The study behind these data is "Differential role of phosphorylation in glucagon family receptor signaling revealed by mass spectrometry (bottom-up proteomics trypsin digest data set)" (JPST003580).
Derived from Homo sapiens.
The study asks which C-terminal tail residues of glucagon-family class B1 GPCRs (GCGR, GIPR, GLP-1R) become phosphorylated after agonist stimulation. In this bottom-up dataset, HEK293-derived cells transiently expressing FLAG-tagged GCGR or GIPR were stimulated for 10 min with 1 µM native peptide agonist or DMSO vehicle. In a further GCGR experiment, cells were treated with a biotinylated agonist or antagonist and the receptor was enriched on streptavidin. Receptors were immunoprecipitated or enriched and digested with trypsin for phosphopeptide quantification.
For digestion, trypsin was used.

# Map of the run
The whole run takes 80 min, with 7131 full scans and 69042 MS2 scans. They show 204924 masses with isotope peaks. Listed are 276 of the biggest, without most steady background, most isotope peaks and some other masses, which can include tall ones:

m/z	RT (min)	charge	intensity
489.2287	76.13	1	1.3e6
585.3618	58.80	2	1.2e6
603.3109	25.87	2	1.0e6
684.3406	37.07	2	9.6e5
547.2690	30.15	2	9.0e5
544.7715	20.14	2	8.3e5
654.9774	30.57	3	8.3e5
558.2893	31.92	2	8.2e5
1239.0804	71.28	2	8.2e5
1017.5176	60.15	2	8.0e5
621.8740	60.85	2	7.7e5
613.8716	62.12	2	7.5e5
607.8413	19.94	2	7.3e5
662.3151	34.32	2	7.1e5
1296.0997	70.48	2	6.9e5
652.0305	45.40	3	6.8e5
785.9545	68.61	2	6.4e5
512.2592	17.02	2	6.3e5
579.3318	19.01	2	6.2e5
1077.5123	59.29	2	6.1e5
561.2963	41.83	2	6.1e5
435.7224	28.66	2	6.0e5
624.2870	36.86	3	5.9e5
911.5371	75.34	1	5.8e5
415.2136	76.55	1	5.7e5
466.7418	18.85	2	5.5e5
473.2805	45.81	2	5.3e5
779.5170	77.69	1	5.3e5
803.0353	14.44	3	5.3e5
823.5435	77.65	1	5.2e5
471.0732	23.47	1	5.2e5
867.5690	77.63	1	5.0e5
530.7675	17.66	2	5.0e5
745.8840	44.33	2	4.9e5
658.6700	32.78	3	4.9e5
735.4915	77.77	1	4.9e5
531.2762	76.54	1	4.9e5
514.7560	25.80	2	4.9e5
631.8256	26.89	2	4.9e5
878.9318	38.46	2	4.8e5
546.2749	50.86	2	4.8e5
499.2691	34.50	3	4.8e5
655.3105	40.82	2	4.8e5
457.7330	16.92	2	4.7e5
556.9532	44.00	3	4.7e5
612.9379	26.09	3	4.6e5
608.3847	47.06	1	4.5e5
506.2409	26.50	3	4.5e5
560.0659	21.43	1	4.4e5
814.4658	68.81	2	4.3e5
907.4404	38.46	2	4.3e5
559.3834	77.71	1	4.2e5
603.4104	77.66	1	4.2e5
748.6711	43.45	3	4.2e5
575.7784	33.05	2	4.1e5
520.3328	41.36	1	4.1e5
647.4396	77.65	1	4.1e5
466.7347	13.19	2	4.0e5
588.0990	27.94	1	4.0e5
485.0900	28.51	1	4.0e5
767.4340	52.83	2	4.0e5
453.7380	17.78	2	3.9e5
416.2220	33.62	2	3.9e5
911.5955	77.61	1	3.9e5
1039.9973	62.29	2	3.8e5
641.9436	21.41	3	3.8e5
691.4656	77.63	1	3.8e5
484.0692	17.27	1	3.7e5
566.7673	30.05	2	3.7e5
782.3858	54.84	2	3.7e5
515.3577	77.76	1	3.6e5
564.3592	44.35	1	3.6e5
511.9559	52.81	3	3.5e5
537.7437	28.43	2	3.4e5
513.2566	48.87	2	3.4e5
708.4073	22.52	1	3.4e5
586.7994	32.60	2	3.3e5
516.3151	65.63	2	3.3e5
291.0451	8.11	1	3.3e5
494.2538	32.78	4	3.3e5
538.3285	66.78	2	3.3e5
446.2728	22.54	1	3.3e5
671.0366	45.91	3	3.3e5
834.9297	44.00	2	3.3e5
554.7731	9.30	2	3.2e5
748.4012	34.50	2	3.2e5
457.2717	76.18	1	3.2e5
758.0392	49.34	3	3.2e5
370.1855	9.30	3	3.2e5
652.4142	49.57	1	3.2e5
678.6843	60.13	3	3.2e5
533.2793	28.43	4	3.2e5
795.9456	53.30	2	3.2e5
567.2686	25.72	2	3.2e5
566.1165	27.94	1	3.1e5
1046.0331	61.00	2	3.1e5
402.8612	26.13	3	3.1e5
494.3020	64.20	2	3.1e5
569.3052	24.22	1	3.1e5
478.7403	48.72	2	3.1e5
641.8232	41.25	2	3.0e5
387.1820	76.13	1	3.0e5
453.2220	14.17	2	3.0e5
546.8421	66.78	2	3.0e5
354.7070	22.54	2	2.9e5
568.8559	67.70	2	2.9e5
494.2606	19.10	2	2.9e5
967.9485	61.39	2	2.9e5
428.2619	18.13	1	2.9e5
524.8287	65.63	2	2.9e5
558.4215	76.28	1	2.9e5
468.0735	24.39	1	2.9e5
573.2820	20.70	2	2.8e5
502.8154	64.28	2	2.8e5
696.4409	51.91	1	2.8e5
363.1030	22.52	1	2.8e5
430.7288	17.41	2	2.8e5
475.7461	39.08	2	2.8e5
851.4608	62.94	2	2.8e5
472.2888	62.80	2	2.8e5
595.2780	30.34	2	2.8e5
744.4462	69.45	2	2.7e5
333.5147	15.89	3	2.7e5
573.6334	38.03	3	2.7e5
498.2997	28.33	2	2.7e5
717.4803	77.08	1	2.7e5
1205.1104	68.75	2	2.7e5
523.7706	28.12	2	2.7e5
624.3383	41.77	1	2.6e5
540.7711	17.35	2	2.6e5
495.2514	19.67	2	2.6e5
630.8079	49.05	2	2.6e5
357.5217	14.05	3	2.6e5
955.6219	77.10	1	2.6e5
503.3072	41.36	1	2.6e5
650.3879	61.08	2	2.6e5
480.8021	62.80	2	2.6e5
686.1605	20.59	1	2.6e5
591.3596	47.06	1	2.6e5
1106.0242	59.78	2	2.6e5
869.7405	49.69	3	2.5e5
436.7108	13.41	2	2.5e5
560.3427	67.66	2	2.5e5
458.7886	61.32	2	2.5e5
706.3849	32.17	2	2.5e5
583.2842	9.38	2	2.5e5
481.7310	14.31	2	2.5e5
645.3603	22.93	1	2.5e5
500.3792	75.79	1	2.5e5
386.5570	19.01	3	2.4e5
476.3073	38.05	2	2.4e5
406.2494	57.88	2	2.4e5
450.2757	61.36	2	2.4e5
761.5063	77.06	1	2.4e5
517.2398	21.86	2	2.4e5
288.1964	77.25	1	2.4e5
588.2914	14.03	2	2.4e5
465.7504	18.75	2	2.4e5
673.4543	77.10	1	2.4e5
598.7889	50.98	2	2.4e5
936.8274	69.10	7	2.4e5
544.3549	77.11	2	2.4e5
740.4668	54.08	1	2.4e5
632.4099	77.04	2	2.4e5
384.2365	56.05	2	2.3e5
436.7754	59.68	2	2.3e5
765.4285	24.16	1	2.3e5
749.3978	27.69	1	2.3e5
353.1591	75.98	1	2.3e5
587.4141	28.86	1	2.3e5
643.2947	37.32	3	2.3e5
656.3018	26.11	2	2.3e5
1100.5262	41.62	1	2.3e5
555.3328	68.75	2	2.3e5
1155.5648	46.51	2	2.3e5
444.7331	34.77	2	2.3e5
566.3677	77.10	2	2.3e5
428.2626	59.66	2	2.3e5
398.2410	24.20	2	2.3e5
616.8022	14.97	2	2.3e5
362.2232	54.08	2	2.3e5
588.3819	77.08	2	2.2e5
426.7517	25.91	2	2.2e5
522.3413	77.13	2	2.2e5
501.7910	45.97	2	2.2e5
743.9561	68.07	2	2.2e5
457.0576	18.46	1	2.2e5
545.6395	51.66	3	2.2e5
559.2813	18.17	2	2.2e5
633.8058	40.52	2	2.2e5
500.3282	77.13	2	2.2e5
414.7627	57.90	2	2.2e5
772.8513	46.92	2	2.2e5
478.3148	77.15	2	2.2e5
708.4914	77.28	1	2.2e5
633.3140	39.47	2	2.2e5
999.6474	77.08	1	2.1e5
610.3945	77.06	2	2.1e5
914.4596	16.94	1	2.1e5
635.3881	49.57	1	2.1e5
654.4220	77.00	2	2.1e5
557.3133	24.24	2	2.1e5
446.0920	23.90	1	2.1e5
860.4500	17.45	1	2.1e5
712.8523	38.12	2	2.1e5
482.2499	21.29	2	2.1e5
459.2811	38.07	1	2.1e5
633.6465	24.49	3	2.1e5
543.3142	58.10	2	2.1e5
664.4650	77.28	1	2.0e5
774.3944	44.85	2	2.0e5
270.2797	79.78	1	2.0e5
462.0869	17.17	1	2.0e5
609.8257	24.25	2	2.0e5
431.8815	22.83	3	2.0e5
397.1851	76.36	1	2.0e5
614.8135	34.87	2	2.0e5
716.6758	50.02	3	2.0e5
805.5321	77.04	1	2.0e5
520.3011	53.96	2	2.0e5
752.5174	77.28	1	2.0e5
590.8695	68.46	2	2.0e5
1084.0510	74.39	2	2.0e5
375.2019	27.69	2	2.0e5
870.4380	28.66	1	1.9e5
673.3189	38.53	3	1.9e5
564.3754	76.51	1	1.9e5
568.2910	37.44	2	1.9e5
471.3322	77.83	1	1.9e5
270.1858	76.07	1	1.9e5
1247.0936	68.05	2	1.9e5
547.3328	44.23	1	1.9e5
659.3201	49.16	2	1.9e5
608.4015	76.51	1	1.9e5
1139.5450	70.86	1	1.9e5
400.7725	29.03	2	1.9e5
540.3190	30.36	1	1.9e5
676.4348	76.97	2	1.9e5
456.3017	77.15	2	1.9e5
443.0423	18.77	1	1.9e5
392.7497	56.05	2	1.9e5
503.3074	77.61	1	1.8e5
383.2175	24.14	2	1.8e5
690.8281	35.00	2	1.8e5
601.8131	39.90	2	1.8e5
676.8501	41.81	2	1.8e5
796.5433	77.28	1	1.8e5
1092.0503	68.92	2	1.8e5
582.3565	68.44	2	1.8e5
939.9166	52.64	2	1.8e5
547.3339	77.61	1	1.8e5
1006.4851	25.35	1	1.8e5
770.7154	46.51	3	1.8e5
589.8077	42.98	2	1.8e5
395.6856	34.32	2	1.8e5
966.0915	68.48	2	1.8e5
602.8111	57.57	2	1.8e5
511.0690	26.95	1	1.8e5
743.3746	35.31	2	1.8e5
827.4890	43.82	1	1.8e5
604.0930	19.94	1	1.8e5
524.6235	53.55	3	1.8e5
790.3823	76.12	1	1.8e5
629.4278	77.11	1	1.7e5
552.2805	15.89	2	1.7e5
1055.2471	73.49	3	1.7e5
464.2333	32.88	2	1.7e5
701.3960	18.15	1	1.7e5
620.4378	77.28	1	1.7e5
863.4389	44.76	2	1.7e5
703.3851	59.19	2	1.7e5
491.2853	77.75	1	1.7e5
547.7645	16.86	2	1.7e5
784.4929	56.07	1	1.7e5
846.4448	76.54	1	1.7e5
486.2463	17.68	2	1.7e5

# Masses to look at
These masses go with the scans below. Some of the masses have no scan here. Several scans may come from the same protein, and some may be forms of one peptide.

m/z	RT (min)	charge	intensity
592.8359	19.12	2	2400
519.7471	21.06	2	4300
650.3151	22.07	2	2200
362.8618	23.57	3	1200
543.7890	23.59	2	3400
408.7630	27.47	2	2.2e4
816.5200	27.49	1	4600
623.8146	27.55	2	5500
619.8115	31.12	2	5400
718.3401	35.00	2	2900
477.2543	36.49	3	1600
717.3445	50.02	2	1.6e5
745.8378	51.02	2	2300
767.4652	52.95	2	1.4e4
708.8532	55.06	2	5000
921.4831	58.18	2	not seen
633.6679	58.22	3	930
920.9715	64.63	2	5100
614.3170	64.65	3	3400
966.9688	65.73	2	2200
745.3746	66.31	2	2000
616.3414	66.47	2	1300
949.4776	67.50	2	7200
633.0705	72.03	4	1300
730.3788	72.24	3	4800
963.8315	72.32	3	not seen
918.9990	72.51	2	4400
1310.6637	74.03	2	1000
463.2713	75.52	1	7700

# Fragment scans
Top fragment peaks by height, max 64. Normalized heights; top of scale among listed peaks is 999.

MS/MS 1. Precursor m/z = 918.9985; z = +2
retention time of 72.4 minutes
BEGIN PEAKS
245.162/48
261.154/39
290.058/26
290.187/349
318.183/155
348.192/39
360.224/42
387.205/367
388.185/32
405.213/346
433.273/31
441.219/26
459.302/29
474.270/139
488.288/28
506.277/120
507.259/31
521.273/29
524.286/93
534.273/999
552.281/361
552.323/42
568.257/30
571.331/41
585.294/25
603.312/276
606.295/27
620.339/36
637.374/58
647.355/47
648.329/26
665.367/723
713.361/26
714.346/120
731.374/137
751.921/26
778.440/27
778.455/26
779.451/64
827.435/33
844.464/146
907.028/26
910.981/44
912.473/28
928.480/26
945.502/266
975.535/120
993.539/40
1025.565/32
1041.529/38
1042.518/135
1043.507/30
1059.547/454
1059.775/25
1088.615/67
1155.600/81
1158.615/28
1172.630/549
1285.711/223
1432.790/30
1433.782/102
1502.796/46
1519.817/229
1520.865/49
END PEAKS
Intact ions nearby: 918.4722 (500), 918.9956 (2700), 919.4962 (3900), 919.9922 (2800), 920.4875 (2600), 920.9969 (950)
Putative peptide: (+57.02)-IFSFLLNTLQENVNK
Certainty: 70%
Annotation: 261.15 -> y2, 290.19 -> a2, 318.18 -> b2, 348.19 -> internal-SFL, 360.22 -> y3, 387.21 -> b3-H2O, 405.21 -> b3, 474.27 -> y4, 488.29 -> internal-FLLN, 521.27 -> y9-H2O++, 524.29 -> a4, 534.27 -> b4-H2O, 552.28 -> b4, 585.29 -> y5-H2O, 603.31 -> y5, 637.37 -> a5, 647.36 -> b5-H2O, 665.37 -> b5, 713.36 -> y6-H2O, 714.35 -> y6-NH3, 731.37 -> y6, 778.46 -> b6, 827.44 -> y7-NH3, 844.46 -> y7, 928.48 -> y8-NH3, 945.50 -> y8, 975.54 -> b8-H2O, 993.54 -> b8, 1041.53 -> y9-H2O, 1042.52 -> y9-NH3, 1059.55 -> y9, 1088.62 -> b9-H2O, 1155.60 -> y10-NH3, 1172.63 -> y10, 1285.71 -> y11, 1432.79 -> y12, 1502.80 -> y13-NH3, 1519.82 -> y13

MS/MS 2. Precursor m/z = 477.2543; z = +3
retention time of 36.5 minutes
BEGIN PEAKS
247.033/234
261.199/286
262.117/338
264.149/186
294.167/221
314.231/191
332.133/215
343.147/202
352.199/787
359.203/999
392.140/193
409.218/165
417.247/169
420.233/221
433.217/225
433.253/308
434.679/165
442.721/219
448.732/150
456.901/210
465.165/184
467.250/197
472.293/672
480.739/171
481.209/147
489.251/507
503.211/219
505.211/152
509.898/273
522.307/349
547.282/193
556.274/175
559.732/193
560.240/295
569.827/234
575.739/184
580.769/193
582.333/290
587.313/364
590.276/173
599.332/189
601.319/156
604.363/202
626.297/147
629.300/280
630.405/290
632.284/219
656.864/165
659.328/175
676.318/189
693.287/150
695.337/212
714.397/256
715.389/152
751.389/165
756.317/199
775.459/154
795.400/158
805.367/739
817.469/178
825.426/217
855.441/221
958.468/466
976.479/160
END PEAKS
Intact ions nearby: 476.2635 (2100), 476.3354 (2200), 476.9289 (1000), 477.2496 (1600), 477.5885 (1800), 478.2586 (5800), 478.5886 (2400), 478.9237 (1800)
Putative peptide: GITHIGYTDLPSR
Certainty: 90%
Annotation: 294.17 -> y5++, 352.20 -> internal-ITH, 359.20 -> y3, 409.22 -> b4, 472.29 -> y4, 522.31 -> b5, 587.31 -> y5, 825.43 -> b8-H2O, 958.47 -> b9

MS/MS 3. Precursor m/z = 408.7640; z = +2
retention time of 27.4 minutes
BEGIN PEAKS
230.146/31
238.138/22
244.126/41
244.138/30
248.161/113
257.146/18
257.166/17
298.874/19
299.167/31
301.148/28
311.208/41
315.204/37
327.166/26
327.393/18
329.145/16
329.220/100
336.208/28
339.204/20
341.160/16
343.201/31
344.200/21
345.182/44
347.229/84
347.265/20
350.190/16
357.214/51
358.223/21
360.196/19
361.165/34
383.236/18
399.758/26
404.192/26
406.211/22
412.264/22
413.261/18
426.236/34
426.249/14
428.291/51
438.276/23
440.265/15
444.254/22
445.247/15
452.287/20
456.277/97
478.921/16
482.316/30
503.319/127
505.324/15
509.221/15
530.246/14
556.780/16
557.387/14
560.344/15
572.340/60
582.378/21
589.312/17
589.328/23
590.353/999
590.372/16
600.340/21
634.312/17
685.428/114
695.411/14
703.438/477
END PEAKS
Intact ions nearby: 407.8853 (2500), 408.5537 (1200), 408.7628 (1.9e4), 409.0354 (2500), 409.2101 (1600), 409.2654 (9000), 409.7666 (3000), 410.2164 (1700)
Putative peptide: ILSGVVTK
Certainty: 90%
Annotation: 248.16 -> y2, 329.22 -> y3-H2O, 343.20 -> internal-SGVV, 347.23 -> y3, 357.21 -> internal-LSGV, 399.76 -> parent-H2O++, 428.29 -> y4-H2O, 452.29 -> b5-H2O, 503.32 -> y5, 572.34 -> y6-H2O, 590.35 -> y6, 685.43 -> y7-H2O, 703.44 -> y7

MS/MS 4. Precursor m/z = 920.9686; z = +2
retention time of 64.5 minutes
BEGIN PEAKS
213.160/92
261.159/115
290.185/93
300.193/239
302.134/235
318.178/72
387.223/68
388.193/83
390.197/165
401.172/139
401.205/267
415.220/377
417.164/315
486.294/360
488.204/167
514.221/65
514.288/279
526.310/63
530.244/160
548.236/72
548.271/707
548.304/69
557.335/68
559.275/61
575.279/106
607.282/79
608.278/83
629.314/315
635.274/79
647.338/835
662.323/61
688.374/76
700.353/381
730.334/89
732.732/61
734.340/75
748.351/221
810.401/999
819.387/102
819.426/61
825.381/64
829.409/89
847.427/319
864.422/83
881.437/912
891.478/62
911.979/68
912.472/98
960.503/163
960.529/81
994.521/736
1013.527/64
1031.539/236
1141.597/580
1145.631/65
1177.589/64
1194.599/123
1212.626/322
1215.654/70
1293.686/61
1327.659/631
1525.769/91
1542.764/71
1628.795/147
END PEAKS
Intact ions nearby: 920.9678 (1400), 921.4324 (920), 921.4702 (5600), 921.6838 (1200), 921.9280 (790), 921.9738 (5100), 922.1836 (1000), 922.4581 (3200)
Putative peptide: VLSDVDAFIAYVGTDQK
Certainty: 99%
Annotation: 213.16 -> b2, 261.16 -> internal-FI, 300.19 -> b3, 302.13 -> internal-SDV, 387.22 -> a4, 390.20 -> y3, 415.22 -> b4, 417.16 -> internal-SDVD, 486.29 -> a5, 514.29 -> b5, 548.27 -> y5, 629.31 -> b6, 647.34 -> y6, 700.35 -> b7, 810.40 -> y7, 819.43 -> a8, 829.41 -> b8-H2O, 847.43 -> b8, 864.42 -> y8-NH3, 881.44 -> y8, 911.98 -> parent-H2O++, 912.47 -> parent-NH3++, 960.50 -> b9, 994.52 -> y9, 1013.53 -> b10-H2O, 1031.54 -> b10, 1141.60 -> y10, 1194.60 -> b11, 1212.63 -> y11, 1293.69 -> b12, 1327.66 -> y12, 1628.80 -> y15

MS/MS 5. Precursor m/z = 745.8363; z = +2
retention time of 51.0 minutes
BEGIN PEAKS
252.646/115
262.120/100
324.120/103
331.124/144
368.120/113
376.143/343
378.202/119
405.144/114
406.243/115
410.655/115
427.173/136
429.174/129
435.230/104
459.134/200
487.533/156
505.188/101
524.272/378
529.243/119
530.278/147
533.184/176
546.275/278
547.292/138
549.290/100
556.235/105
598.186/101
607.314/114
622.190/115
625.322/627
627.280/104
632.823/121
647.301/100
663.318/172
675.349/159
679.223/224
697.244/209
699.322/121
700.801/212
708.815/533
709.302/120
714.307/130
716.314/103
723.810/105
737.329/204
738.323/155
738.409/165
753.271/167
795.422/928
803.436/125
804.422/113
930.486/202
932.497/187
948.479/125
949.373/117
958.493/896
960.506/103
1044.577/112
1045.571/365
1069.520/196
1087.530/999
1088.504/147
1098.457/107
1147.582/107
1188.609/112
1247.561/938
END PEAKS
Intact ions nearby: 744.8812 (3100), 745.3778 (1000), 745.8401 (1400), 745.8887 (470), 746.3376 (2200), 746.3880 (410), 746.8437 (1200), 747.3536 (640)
Putative peptide: (+57.02)-WC(+57.02)EYGLTFTEK
Certainty: 90%
Annotation: 376.14 -> a2, 505.19 -> a3, 524.27 -> y4, 533.18 -> b3, 607.31 -> y5-H2O, 625.32 -> y5, 737.33 -> parent-NH3++, 738.41 -> y6, 753.27 -> b5, 795.42 -> y7, 949.37 -> b7-H2O, 958.49 -> y8, 1069.52 -> y9-H2O, 1087.53 -> y9, 1247.56 -> y10

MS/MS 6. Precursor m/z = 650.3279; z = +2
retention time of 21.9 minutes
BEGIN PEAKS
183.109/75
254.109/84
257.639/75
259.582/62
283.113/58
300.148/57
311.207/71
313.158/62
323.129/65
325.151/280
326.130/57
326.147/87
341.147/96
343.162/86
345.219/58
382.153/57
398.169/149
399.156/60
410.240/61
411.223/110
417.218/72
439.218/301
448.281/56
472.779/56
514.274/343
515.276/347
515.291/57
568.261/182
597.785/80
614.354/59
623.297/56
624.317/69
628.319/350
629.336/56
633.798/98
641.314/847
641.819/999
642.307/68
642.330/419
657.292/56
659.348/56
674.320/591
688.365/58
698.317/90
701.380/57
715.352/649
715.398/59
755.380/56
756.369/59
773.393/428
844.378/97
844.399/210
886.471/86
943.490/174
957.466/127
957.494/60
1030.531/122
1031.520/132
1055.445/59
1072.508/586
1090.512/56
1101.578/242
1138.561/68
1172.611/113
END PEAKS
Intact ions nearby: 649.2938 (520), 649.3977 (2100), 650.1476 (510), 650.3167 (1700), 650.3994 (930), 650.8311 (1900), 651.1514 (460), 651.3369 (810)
Putative peptide: QVDLESNPQNR
Certainty: 90%
Annotation: 325.15 -> b3-H2O, 343.16 -> b3, 417.22 -> y3, 439.22 -> b4-NH3, 514.27 -> y4, 568.26 -> b5-NH3, 628.32 -> y5, 641.31 -> parent-H2O++, 641.82 -> parent-H2O++ iso1, 698.32 -> y6-NH3, 715.35 -> y6, 844.40 -> y7, 957.47 -> y8, 1072.51 -> y9
Likely interfering peptide: QAASGLVGQENAR, 2+, precursor 650.83. Ions: 674.32 -> y6, 773.39 -> y7, 886.47 -> y8, 1030.53 -> y10, 1172.61 -> y12

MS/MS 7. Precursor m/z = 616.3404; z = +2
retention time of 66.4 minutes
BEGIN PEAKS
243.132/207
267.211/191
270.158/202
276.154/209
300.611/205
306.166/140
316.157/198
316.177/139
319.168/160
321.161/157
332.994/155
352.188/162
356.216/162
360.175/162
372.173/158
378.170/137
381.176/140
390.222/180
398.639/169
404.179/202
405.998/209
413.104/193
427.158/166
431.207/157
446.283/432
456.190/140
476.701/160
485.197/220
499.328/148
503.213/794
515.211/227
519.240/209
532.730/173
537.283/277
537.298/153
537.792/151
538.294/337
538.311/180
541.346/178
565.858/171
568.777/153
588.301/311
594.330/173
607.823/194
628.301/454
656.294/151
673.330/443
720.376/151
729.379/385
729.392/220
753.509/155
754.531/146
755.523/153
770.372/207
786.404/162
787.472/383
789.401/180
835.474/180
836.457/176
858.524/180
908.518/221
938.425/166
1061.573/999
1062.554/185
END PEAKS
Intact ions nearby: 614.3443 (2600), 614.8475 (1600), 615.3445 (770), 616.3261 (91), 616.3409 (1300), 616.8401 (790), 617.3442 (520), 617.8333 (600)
Putative peptide: (+57.02)-IPEFELLWK
Certainty: 90%
Annotation: 446.28 -> y3, 607.82 -> parent-NH3++, 673.33 -> b5, 786.40 -> b6, 835.47 -> y6, 1061.57 -> y8

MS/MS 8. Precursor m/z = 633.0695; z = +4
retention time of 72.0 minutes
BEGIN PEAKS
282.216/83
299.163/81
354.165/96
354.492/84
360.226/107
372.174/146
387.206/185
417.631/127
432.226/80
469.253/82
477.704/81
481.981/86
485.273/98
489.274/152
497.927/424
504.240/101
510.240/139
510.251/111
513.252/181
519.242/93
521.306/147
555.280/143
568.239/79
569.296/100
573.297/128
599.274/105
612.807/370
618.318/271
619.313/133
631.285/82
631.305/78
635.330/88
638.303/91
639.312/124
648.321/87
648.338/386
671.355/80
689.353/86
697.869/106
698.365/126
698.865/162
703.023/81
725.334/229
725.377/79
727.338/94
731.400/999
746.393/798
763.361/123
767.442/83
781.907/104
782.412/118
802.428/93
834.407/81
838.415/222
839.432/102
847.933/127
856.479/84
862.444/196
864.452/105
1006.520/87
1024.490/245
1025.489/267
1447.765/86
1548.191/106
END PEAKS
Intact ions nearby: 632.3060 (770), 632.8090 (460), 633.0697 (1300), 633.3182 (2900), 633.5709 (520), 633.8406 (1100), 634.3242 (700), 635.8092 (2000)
Putative peptide: unknown

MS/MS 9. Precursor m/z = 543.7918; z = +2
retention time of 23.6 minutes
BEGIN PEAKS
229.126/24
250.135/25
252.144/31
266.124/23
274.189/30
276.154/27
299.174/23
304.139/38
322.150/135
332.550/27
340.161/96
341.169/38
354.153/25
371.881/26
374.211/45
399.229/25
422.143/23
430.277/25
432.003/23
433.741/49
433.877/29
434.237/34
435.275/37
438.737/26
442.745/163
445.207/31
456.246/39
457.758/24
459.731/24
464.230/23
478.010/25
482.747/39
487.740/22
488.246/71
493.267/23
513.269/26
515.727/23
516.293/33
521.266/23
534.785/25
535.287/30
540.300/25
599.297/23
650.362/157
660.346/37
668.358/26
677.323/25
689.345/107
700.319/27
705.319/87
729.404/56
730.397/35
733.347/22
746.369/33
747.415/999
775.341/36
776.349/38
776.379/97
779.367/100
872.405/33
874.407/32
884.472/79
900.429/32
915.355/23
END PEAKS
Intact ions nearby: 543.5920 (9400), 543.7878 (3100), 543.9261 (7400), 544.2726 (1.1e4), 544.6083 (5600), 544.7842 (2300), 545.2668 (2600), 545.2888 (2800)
Putative peptide: TTHPSQFLR
Certainty: 99%
Annotation: 322.15 -> b3-H2O, 340.16 -> b3, 374.21 -> y6++, 433.74 -> y7-H2O++, 435.28 -> y3, 442.75 -> y7++, 493.27 -> y8++, 534.79 -> parent-H2O++, 535.29 -> parent-H2O++ iso1, 650.36 -> y5, 729.40 -> y6-H2O, 730.40 -> y6-NH3, 747.42 -> y6, 884.47 -> y7

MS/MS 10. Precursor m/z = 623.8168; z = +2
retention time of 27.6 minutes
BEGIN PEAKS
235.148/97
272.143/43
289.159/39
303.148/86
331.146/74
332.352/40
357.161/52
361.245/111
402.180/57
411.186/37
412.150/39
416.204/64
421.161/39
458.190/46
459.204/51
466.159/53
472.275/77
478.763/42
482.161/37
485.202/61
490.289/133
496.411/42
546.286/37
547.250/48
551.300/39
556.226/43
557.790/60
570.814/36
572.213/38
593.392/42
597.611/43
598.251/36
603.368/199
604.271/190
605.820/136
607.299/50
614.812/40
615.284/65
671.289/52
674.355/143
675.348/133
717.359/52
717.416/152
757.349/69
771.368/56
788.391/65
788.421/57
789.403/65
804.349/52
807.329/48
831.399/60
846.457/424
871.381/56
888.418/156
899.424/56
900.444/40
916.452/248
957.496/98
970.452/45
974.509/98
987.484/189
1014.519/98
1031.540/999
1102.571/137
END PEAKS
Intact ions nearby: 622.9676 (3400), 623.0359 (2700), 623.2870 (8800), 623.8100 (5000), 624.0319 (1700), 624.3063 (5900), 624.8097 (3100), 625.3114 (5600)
Putative peptide: unassigned

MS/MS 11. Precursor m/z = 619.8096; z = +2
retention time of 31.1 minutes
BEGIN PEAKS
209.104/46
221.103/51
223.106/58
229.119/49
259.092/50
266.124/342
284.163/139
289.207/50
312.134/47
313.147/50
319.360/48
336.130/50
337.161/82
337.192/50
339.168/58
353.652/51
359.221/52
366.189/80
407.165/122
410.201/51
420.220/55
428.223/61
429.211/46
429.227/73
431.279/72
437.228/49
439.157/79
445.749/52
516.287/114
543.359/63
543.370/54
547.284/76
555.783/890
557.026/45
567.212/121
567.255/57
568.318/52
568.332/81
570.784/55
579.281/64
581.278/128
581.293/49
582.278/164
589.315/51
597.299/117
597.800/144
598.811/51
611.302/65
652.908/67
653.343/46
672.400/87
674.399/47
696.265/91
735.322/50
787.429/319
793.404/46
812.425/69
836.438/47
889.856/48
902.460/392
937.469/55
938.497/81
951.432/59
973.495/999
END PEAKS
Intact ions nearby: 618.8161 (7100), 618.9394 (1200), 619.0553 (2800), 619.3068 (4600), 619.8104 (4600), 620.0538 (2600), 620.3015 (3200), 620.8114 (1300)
Putative peptide: (+57.02)-AHADDELAALR
Certainty: 75%
Could also be: AH(+57.02)ADDELAALR - 5%
Same sequence; the site is what is uncertain.
Annotation, assuming the first: 209.10 -> internal-HA, 266.12 -> b2, 337.16 -> b3, 439.16 -> internal-HADD, 543.36 -> y5, 555.78 -> y10++, 567.21 -> b5, 611.30 -> parent-NH3++, 672.40 -> y6, 696.27 -> b6, 787.43 -> y7, 902.46 -> y8, 951.43 -> b9, 973.50 -> y9

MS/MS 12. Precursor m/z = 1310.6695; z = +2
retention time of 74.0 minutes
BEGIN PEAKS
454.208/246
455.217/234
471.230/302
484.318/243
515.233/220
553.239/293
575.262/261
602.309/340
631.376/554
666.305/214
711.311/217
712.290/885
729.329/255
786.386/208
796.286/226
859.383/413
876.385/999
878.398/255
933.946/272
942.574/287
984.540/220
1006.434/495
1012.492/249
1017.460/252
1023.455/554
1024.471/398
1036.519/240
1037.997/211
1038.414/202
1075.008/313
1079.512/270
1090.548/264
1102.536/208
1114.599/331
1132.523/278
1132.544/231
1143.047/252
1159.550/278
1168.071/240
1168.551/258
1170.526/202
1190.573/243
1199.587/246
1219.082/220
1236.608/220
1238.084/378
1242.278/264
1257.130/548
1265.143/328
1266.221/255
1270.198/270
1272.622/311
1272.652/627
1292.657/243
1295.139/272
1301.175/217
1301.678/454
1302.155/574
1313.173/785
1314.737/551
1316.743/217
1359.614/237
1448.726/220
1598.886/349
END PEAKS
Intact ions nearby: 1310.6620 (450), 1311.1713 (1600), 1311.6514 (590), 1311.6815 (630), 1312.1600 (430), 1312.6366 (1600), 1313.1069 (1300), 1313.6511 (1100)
Putative peptide: (+57.02)-QWVEEFFPSVSLGDPTLETLLR
Certainty: 40%
Annotation: 454.21 -> b3-NH3, 471.23 -> b3, 484.32 -> y4-H2O, 631.38 -> y5, 711.31 -> b5-H2O, 712.29 -> b5-NH3, 729.33 -> b5, 876.39 -> b6, 942.57 -> y8, 1006.43 -> b7-NH3, 1023.46 -> b7, 1114.60 -> y10, 1301.68 -> parent-H2O++, 1302.16 -> parent-NH3++, 1314.74 -> y12

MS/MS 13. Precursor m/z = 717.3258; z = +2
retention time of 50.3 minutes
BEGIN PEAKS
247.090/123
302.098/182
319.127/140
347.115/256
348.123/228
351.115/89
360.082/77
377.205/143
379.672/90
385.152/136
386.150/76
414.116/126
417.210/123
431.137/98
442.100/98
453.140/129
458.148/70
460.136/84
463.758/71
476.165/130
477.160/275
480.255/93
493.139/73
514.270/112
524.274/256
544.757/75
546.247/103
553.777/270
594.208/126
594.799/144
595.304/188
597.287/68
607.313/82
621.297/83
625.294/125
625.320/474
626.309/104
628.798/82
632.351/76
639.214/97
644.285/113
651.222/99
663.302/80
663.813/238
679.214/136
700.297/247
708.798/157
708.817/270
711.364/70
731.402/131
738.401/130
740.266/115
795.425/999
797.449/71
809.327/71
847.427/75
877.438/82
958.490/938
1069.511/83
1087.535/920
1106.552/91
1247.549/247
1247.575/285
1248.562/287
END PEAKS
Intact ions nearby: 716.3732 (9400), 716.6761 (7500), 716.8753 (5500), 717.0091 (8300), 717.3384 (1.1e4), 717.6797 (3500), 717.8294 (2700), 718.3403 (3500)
Against scan 5, this peptide measures about 57.02 Da lighter. The peaks in common include that scan's y4, y5, y6, y7, y8, y9 and y10. Moved by the same mass: that scan's b3 to 476.17.
Putative peptide: WC(+57.02)EYGLTFTEK
Certainty: 99%
Annotation: 319.13 -> a2, 347.12 -> b2, 377.21 -> y3, 458.15 -> b3-H2O, 476.17 -> b3, 524.27 -> y4, 607.31 -> y5-H2O, 625.32 -> y5, 639.21 -> b4, 708.82 -> parent-NH3++, 738.40 -> y6, 795.43 -> y7, 809.33 -> b6, 958.49 -> y8, 1069.51 -> y9-H2O, 1087.54 -> y9, 1247.55 -> y10, 1248.56 -> y10 iso1

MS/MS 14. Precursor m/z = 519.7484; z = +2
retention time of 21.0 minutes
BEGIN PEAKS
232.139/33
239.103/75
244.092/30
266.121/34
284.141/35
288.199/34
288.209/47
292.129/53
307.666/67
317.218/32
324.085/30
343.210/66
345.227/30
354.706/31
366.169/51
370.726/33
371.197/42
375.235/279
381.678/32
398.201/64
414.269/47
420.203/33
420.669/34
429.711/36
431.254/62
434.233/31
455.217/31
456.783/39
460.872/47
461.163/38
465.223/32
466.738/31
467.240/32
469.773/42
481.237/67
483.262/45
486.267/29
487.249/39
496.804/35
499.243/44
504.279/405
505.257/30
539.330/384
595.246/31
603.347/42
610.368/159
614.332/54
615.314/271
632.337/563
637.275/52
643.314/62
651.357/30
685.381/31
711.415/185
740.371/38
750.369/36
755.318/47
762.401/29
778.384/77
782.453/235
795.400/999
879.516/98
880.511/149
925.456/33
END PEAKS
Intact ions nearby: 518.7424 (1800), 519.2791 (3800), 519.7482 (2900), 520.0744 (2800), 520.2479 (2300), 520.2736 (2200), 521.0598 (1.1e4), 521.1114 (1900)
Putative peptide: (+57.02)-GEYQESLR
Certainty: 65%
Annotation: 244.09 -> b2, 288.20 -> y2, 292.13 -> internal-YQ, 307.67 -> y5-H2O++, 375.24 -> y3, 398.20 -> y6++, 486.27 -> y4-H2O, 487.25 -> y4-NH3, 504.28 -> y4, 614.33 -> y5-H2O, 615.31 -> y5-NH3, 632.34 -> y5, 778.38 -> y6-NH3, 795.40 -> y6

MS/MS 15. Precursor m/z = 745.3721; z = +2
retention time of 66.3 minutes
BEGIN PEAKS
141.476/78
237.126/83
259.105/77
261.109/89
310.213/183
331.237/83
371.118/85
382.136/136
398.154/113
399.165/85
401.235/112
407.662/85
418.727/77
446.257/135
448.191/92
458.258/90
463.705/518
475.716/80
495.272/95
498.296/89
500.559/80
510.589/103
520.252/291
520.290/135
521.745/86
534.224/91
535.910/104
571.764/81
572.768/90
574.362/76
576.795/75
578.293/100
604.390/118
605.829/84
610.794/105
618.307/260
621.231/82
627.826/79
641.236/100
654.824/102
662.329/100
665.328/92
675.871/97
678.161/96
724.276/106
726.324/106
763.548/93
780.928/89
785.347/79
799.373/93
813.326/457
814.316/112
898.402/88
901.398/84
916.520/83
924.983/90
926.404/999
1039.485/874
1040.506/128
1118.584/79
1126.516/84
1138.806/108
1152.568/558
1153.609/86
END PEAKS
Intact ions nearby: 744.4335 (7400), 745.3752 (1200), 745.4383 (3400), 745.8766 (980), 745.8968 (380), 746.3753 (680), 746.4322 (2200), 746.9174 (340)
Putative peptide: HEDVC(+57.02)TALLITAF
Certainty: 99%
Annotation: 237.13 -> y2, 382.14 -> b3, 398.15 -> b7-H2O++, 463.71 -> b8++, 520.25 -> b9++, 576.80 -> b10++, 618.31 -> b11-H2O++, 641.24 -> b5, 724.28 -> b6-H2O, 813.33 -> b7, 926.40 -> b8, 1039.49 -> b9, 1152.57 -> b10

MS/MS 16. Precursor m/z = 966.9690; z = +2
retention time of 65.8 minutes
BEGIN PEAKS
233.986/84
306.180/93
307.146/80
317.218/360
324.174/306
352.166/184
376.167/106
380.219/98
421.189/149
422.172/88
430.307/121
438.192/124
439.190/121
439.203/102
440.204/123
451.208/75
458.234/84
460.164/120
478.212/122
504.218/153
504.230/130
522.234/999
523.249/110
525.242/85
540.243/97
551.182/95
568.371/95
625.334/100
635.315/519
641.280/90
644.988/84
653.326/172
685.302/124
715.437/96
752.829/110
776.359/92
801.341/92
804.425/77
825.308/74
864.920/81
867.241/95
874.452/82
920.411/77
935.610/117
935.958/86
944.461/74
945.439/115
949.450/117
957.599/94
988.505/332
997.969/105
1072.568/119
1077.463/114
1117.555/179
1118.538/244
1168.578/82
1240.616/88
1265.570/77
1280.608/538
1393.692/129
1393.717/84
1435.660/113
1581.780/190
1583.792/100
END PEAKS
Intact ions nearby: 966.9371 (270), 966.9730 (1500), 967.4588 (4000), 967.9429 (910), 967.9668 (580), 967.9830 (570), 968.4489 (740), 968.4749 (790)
Putative peptide: (+57.02)-FFSTLYENC(+57.02)FHILGK
Certainty: 85%
Annotation: 317.22 -> y3, 324.17 -> a2, 352.17 -> b2, 421.19 -> b3-H2O, 430.31 -> y4, 439.20 -> b3, 522.23 -> b4-H2O, 540.24 -> b4, 625.33 -> a5, 635.32 -> b5-H2O, 653.33 -> b5, 864.92 -> y14++, 874.45 -> y7, 945.44 -> b7, 988.51 -> y8, 1117.56 -> y9, 1280.61 -> y10, 1393.69 -> y11, 1581.78 -> y13

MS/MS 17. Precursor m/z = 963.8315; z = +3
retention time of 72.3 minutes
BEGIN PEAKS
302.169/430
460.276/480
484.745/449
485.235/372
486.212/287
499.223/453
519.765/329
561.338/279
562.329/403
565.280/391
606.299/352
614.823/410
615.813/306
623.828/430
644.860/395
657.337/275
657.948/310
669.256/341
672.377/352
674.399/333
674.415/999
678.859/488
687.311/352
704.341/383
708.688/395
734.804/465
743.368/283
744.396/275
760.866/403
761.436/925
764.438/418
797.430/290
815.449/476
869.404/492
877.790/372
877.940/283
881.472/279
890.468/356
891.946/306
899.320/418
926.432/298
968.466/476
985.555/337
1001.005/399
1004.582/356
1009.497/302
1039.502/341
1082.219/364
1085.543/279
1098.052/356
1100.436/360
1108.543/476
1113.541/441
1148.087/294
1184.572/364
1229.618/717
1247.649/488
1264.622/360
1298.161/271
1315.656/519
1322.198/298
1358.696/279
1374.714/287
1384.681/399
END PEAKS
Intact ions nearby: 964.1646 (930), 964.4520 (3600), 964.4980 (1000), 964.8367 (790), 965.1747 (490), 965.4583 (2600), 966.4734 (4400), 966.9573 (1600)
Putative peptide: LFPGTENQELVSSLQENLESLTALEK
Certainty: 85%
Annotation: 302.17 -> internal-SLT, 460.28 -> y4, 485.24 -> internal-NQEL, 614.82 -> y11-H2O++, 623.83 -> y11++, 674.42 -> y6, 678.86 -> y12-H2O++, 744.40 -> y13++, 761.44 -> y7, 869.40 -> b8-H2O, 890.47 -> y8, 985.56 -> y9-H2O, 1229.62 -> y11-NH3, 1315.66 -> b12, 1374.71 -> y12, 1384.68 -> b13-H2O

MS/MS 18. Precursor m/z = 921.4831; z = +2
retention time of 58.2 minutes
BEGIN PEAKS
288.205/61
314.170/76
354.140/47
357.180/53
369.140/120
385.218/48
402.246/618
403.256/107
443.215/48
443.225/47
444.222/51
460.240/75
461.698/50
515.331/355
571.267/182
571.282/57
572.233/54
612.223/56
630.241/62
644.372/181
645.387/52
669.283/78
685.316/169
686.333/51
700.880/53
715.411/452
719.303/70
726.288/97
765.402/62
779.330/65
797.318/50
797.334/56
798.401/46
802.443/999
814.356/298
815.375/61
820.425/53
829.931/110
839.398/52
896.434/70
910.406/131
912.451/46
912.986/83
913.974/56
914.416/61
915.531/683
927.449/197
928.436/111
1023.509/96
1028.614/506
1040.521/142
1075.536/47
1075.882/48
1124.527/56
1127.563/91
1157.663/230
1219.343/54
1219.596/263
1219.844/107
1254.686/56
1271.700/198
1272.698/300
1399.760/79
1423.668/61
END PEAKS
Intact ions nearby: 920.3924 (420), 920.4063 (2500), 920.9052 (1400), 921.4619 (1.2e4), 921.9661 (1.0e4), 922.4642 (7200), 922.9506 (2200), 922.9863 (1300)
Putative peptide: ALEEQNELLSAELGGLR
Certainty: 99%
Annotation: 288.21 -> y2, 314.17 -> b3, 357.18 -> internal-NEL, 385.22 -> y4-NH3, 402.25 -> y4, 443.22 -> b4, 515.33 -> y5, 571.27 -> b5, 644.37 -> y6, 685.32 -> b6, 715.41 -> y7, 797.33 -> b7-NH3, 802.44 -> y8, 814.36 -> b7, 820.43 -> y15-H2O++, 910.41 -> b8-NH3, 915.53 -> y9, 927.45 -> b8, 1023.51 -> b9-NH3, 1028.61 -> y10, 1040.52 -> b9, 1127.56 -> b10, 1157.66 -> y11, 1254.69 -> y12-NH3, 1271.70 -> y12, 1272.70 -> y12 iso1, 1399.76 -> y13

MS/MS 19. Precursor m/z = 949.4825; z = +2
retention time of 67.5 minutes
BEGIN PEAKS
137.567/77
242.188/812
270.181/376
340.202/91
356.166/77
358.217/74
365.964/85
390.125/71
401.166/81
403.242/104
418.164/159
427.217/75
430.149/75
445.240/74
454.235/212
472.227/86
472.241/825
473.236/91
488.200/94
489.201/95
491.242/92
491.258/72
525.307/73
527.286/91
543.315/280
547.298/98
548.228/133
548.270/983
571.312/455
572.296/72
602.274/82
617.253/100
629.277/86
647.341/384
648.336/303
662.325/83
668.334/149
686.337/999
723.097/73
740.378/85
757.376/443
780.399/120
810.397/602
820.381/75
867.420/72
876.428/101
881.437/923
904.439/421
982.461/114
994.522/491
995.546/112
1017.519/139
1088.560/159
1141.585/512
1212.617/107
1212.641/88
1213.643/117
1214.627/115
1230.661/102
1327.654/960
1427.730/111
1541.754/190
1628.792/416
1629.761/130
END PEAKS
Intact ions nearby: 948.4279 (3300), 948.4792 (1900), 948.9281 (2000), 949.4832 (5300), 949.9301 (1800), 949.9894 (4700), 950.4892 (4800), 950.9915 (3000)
Against scan 4, this peptide measures about 57.03 Da heavier. Recurring here: that scan's y6, y7, y8, y9, y10, y11, y12 and y15. Moved by the same mass: scan 4's b2 to 270.18, b4 to 472.24, b5 to 571.31, b6 to 686.34, b7 to 757.38.
Putative peptide: (+57.02)-VLSDVDAFIAYVGTDQK
Certainty: 70%
Annotation: 242.19 -> a2, 270.18 -> b2, 401.17 -> internal-DVDA, 454.24 -> b4-H2O, 472.24 -> b4, 473.24 -> y4-H2O, 491.24 -> y4, 543.32 -> a5, 548.27 -> y5, 571.31 -> b5, 647.34 -> y6, 668.33 -> b6-H2O, 686.34 -> b6, 757.38 -> b7, 810.40 -> y7, 881.44 -> y8, 904.44 -> b8, 994.52 -> y9, 1017.52 -> b9, 1088.56 -> b10, 1141.59 -> y10, 1212.62 -> y11, 1327.65 -> y12, 1541.75 -> y14, 1628.79 -> y15

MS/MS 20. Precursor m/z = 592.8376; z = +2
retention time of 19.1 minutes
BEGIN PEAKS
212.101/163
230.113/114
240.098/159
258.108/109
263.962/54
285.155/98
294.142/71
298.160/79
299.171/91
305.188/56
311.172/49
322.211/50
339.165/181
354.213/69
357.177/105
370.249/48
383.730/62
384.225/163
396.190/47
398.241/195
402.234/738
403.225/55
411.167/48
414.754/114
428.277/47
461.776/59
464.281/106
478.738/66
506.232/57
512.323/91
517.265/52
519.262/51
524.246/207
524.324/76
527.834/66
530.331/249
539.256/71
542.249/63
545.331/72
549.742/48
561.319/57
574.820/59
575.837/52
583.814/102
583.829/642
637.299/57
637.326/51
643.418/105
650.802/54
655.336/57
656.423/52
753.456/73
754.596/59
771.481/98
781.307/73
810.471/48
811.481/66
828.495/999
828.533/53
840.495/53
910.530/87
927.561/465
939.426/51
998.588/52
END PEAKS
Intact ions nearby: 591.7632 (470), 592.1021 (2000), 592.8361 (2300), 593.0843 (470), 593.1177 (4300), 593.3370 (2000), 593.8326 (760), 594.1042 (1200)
Putative peptide: (+57.02)-EAVGQLKPTGK
Certainty: 40%
Could also be: E(+57.02)AVGQLKPTGK - 35%
Same sequence; the site is what is uncertain.
Annotation, assuming the first: 230.11 -> a2, 240.10 -> b2-H2O, 258.11 -> b2, 285.16 -> internal-VGQ, 299.17 -> internal-GQL, 322.21 -> y6++, 339.17 -> b3-H2O, 357.18 -> b3, 384.23 -> y4-H2O, 396.19 -> b4-H2O, 398.24 -> internal-VGQL, 402.23 -> y4, 414.75 -> y8++, 464.28 -> y9++, 512.32 -> y5-H2O, 524.25 -> b5-H2O, 530.33 -> y5, 542.25 -> b5, 583.83 -> parent-H2O++, 637.33 -> b6-H2O, 643.42 -> y6, 655.34 -> b6, 753.46 -> y7-H2O, 771.48 -> y7, 810.47 -> y8-H2O, 811.48 -> y8-NH3, 828.50 -> y8, 910.53 -> y9-NH3, 927.56 -> y9, 998.59 -> y10

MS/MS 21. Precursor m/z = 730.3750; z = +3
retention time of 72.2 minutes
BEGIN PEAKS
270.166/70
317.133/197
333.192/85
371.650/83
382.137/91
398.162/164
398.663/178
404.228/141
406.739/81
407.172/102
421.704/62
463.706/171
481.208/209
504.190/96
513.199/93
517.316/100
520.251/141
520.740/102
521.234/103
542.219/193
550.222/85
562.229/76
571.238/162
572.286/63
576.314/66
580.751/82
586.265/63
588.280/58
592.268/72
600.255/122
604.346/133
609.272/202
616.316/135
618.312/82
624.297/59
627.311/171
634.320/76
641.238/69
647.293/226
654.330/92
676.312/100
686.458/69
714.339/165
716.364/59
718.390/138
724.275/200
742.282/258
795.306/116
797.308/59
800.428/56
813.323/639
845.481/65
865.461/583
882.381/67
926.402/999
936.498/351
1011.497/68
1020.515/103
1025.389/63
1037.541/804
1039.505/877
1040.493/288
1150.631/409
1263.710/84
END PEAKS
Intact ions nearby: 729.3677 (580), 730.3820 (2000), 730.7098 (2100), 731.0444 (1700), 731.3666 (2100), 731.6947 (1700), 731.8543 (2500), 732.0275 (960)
Compared with scan 15, this peptide measures about 699.37 Da heavier. Recurring here: that scan's b3, b5, b7, b8, b8++, b9 and b9++. Shifted by that mass: scan 15's y2 to 936.50 (y8 here).
Putative peptide: HEDVC(+57.02)TALLITAFNSLAWK
Certainty: 99%
Annotation: 333.19 -> y2, 371.65 -> b6++, 382.14 -> b3, 398.16 -> b7-H2O++, 404.23 -> y3, 463.71 -> b8++, 481.21 -> b4, 517.32 -> y4, 520.25 -> b9++, 604.35 -> y5, 618.31 -> b11-H2O++, 627.31 -> b11++, 641.24 -> b5, 718.39 -> y6, 724.28 -> b6-H2O, 742.28 -> b6, 795.31 -> b7-H2O, 813.32 -> b7, 865.46 -> y7, 926.40 -> b8, 936.50 -> y8, 1011.50 -> a9, 1020.52 -> y9-NH3, 1037.54 -> y9, 1039.51 -> b9, 1150.63 -> y10, 1263.71 -> y11

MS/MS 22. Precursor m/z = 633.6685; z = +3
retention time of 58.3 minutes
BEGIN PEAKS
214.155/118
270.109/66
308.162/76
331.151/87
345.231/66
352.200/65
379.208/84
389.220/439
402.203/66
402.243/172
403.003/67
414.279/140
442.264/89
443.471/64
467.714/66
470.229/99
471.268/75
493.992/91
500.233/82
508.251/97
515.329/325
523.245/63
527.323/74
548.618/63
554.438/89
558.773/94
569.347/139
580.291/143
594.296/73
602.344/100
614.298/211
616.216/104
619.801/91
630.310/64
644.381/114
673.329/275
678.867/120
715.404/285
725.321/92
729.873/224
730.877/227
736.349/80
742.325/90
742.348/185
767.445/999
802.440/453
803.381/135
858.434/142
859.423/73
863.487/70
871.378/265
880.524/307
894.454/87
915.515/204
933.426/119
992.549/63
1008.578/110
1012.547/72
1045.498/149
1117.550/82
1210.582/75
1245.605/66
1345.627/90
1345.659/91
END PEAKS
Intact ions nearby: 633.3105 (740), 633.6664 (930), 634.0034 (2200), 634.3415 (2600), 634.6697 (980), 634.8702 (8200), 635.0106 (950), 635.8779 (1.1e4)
Relative to scan 18, the neutral mass is about 57.03 Da heavier. Recurring here: scan 18's y4, y5, y6, y7, y8 and y9. Shifted by that mass: scan 18's b7 to 871.38, y2 to 345.23 (y3 here).
Putative peptide: (+57.02)-ALEEQNELLSAELGGLR
Certainty: 65%
Annotation: 214.16 -> a2, 345.23 -> y3, 402.24 -> y4, 500.23 -> b4, 515.33 -> y5, 644.38 -> y6, 715.40 -> y7, 725.32 -> b6-NH3, 742.33 -> b6, 802.44 -> y8, 871.38 -> b7, 915.52 -> y9

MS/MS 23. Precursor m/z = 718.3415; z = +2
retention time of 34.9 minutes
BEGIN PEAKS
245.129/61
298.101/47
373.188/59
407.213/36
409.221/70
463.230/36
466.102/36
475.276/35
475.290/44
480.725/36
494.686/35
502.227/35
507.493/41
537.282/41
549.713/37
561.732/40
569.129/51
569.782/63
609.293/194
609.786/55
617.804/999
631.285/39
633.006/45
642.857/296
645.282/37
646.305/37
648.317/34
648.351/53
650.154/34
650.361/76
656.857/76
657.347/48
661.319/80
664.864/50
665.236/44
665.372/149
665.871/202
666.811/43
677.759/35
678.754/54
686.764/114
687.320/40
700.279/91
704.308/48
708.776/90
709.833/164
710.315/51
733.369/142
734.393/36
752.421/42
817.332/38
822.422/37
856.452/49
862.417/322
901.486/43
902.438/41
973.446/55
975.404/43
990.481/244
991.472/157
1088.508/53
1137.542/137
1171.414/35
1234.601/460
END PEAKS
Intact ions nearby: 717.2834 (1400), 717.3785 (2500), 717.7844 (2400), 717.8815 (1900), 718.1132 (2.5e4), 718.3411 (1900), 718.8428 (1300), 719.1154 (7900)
Putative peptide: not identified

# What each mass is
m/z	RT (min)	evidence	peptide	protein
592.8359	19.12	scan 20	(+57.02)-EAVGQLKPTGK (only a guess)	NES, if the peptide is right
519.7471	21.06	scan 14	(+57.02)-GEYQESLR (uncertain)	NES, if the peptide is right
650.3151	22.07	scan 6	QVDLESNPQNR	HELZ
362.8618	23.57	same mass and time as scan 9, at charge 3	TTHPSQFLR	XPO5
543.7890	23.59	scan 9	TTHPSQFLR	XPO5
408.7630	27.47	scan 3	ILSGVVTK	RPS11
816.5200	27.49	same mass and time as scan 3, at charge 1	ILSGVVTK	RPS11
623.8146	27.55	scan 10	unknown	-
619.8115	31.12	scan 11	(+57.02)-AHADDELAALR (site uncertain)	NES
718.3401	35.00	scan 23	unknown	-
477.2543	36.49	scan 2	GITHIGYTDLPSR	NNT
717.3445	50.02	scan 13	WC(+57.02)EYGLTFTEK	VDAC2
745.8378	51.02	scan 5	(+57.02)-WC(+57.02)EYGLTFTEK	VDAC2
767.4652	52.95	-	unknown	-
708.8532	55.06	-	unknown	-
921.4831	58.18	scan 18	ALEEQNELLSAELGGLR	NES
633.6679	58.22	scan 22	(+57.02)-ALEEQNELLSAELGGLR (uncertain)	NES, if the peptide is right
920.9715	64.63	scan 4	VLSDVDAFIAYVGTDQK	XPO5
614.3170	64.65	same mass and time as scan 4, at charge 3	VLSDVDAFIAYVGTDQK	XPO5
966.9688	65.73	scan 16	(+57.02)-FFSTLYENC(+57.02)FHILGK	XPO5
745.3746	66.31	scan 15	HEDVC(+57.02)TALLITAF	XPO5
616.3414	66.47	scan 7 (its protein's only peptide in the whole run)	(+57.02)-IPEFELLWK	INTS3 (rests on one peptide)
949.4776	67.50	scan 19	(+57.02)-VLSDVDAFIAYVGTDQK (uncertain)	XPO5, if the peptide is right
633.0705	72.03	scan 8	unknown	-
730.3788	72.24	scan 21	HEDVC(+57.02)TALLITAFNSLAWK	XPO5
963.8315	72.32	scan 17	LFPGTENQELVSSLQENLESLTALEK	NES
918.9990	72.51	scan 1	(+57.02)-IFSFLLNTLQENVNK (uncertain)	XPO5, if the peptide is right
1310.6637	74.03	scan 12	(+57.02)-QWVEEFFPSVSLGDPTLETLLR (only a guess)	LMF2, if the peptide is right
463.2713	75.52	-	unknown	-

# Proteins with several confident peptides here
- Scans 4, 9, 15, 16 and 21: 5 peptides of Exportin-5 (XPO5, Q9HAV4). These scans cover residues 360-368, 688-704, 839-853 and 1021-1039 of its 1204 residues. Scans 1 and 19 may belong here too.
- Scans 11, 17 and 18: 3 peptides of Nestin (NES, P48681). These scans cover residues 28-44, 54-64 and 647-672 of its 1621 residues. Scans 14, 20 and 22 may belong here too.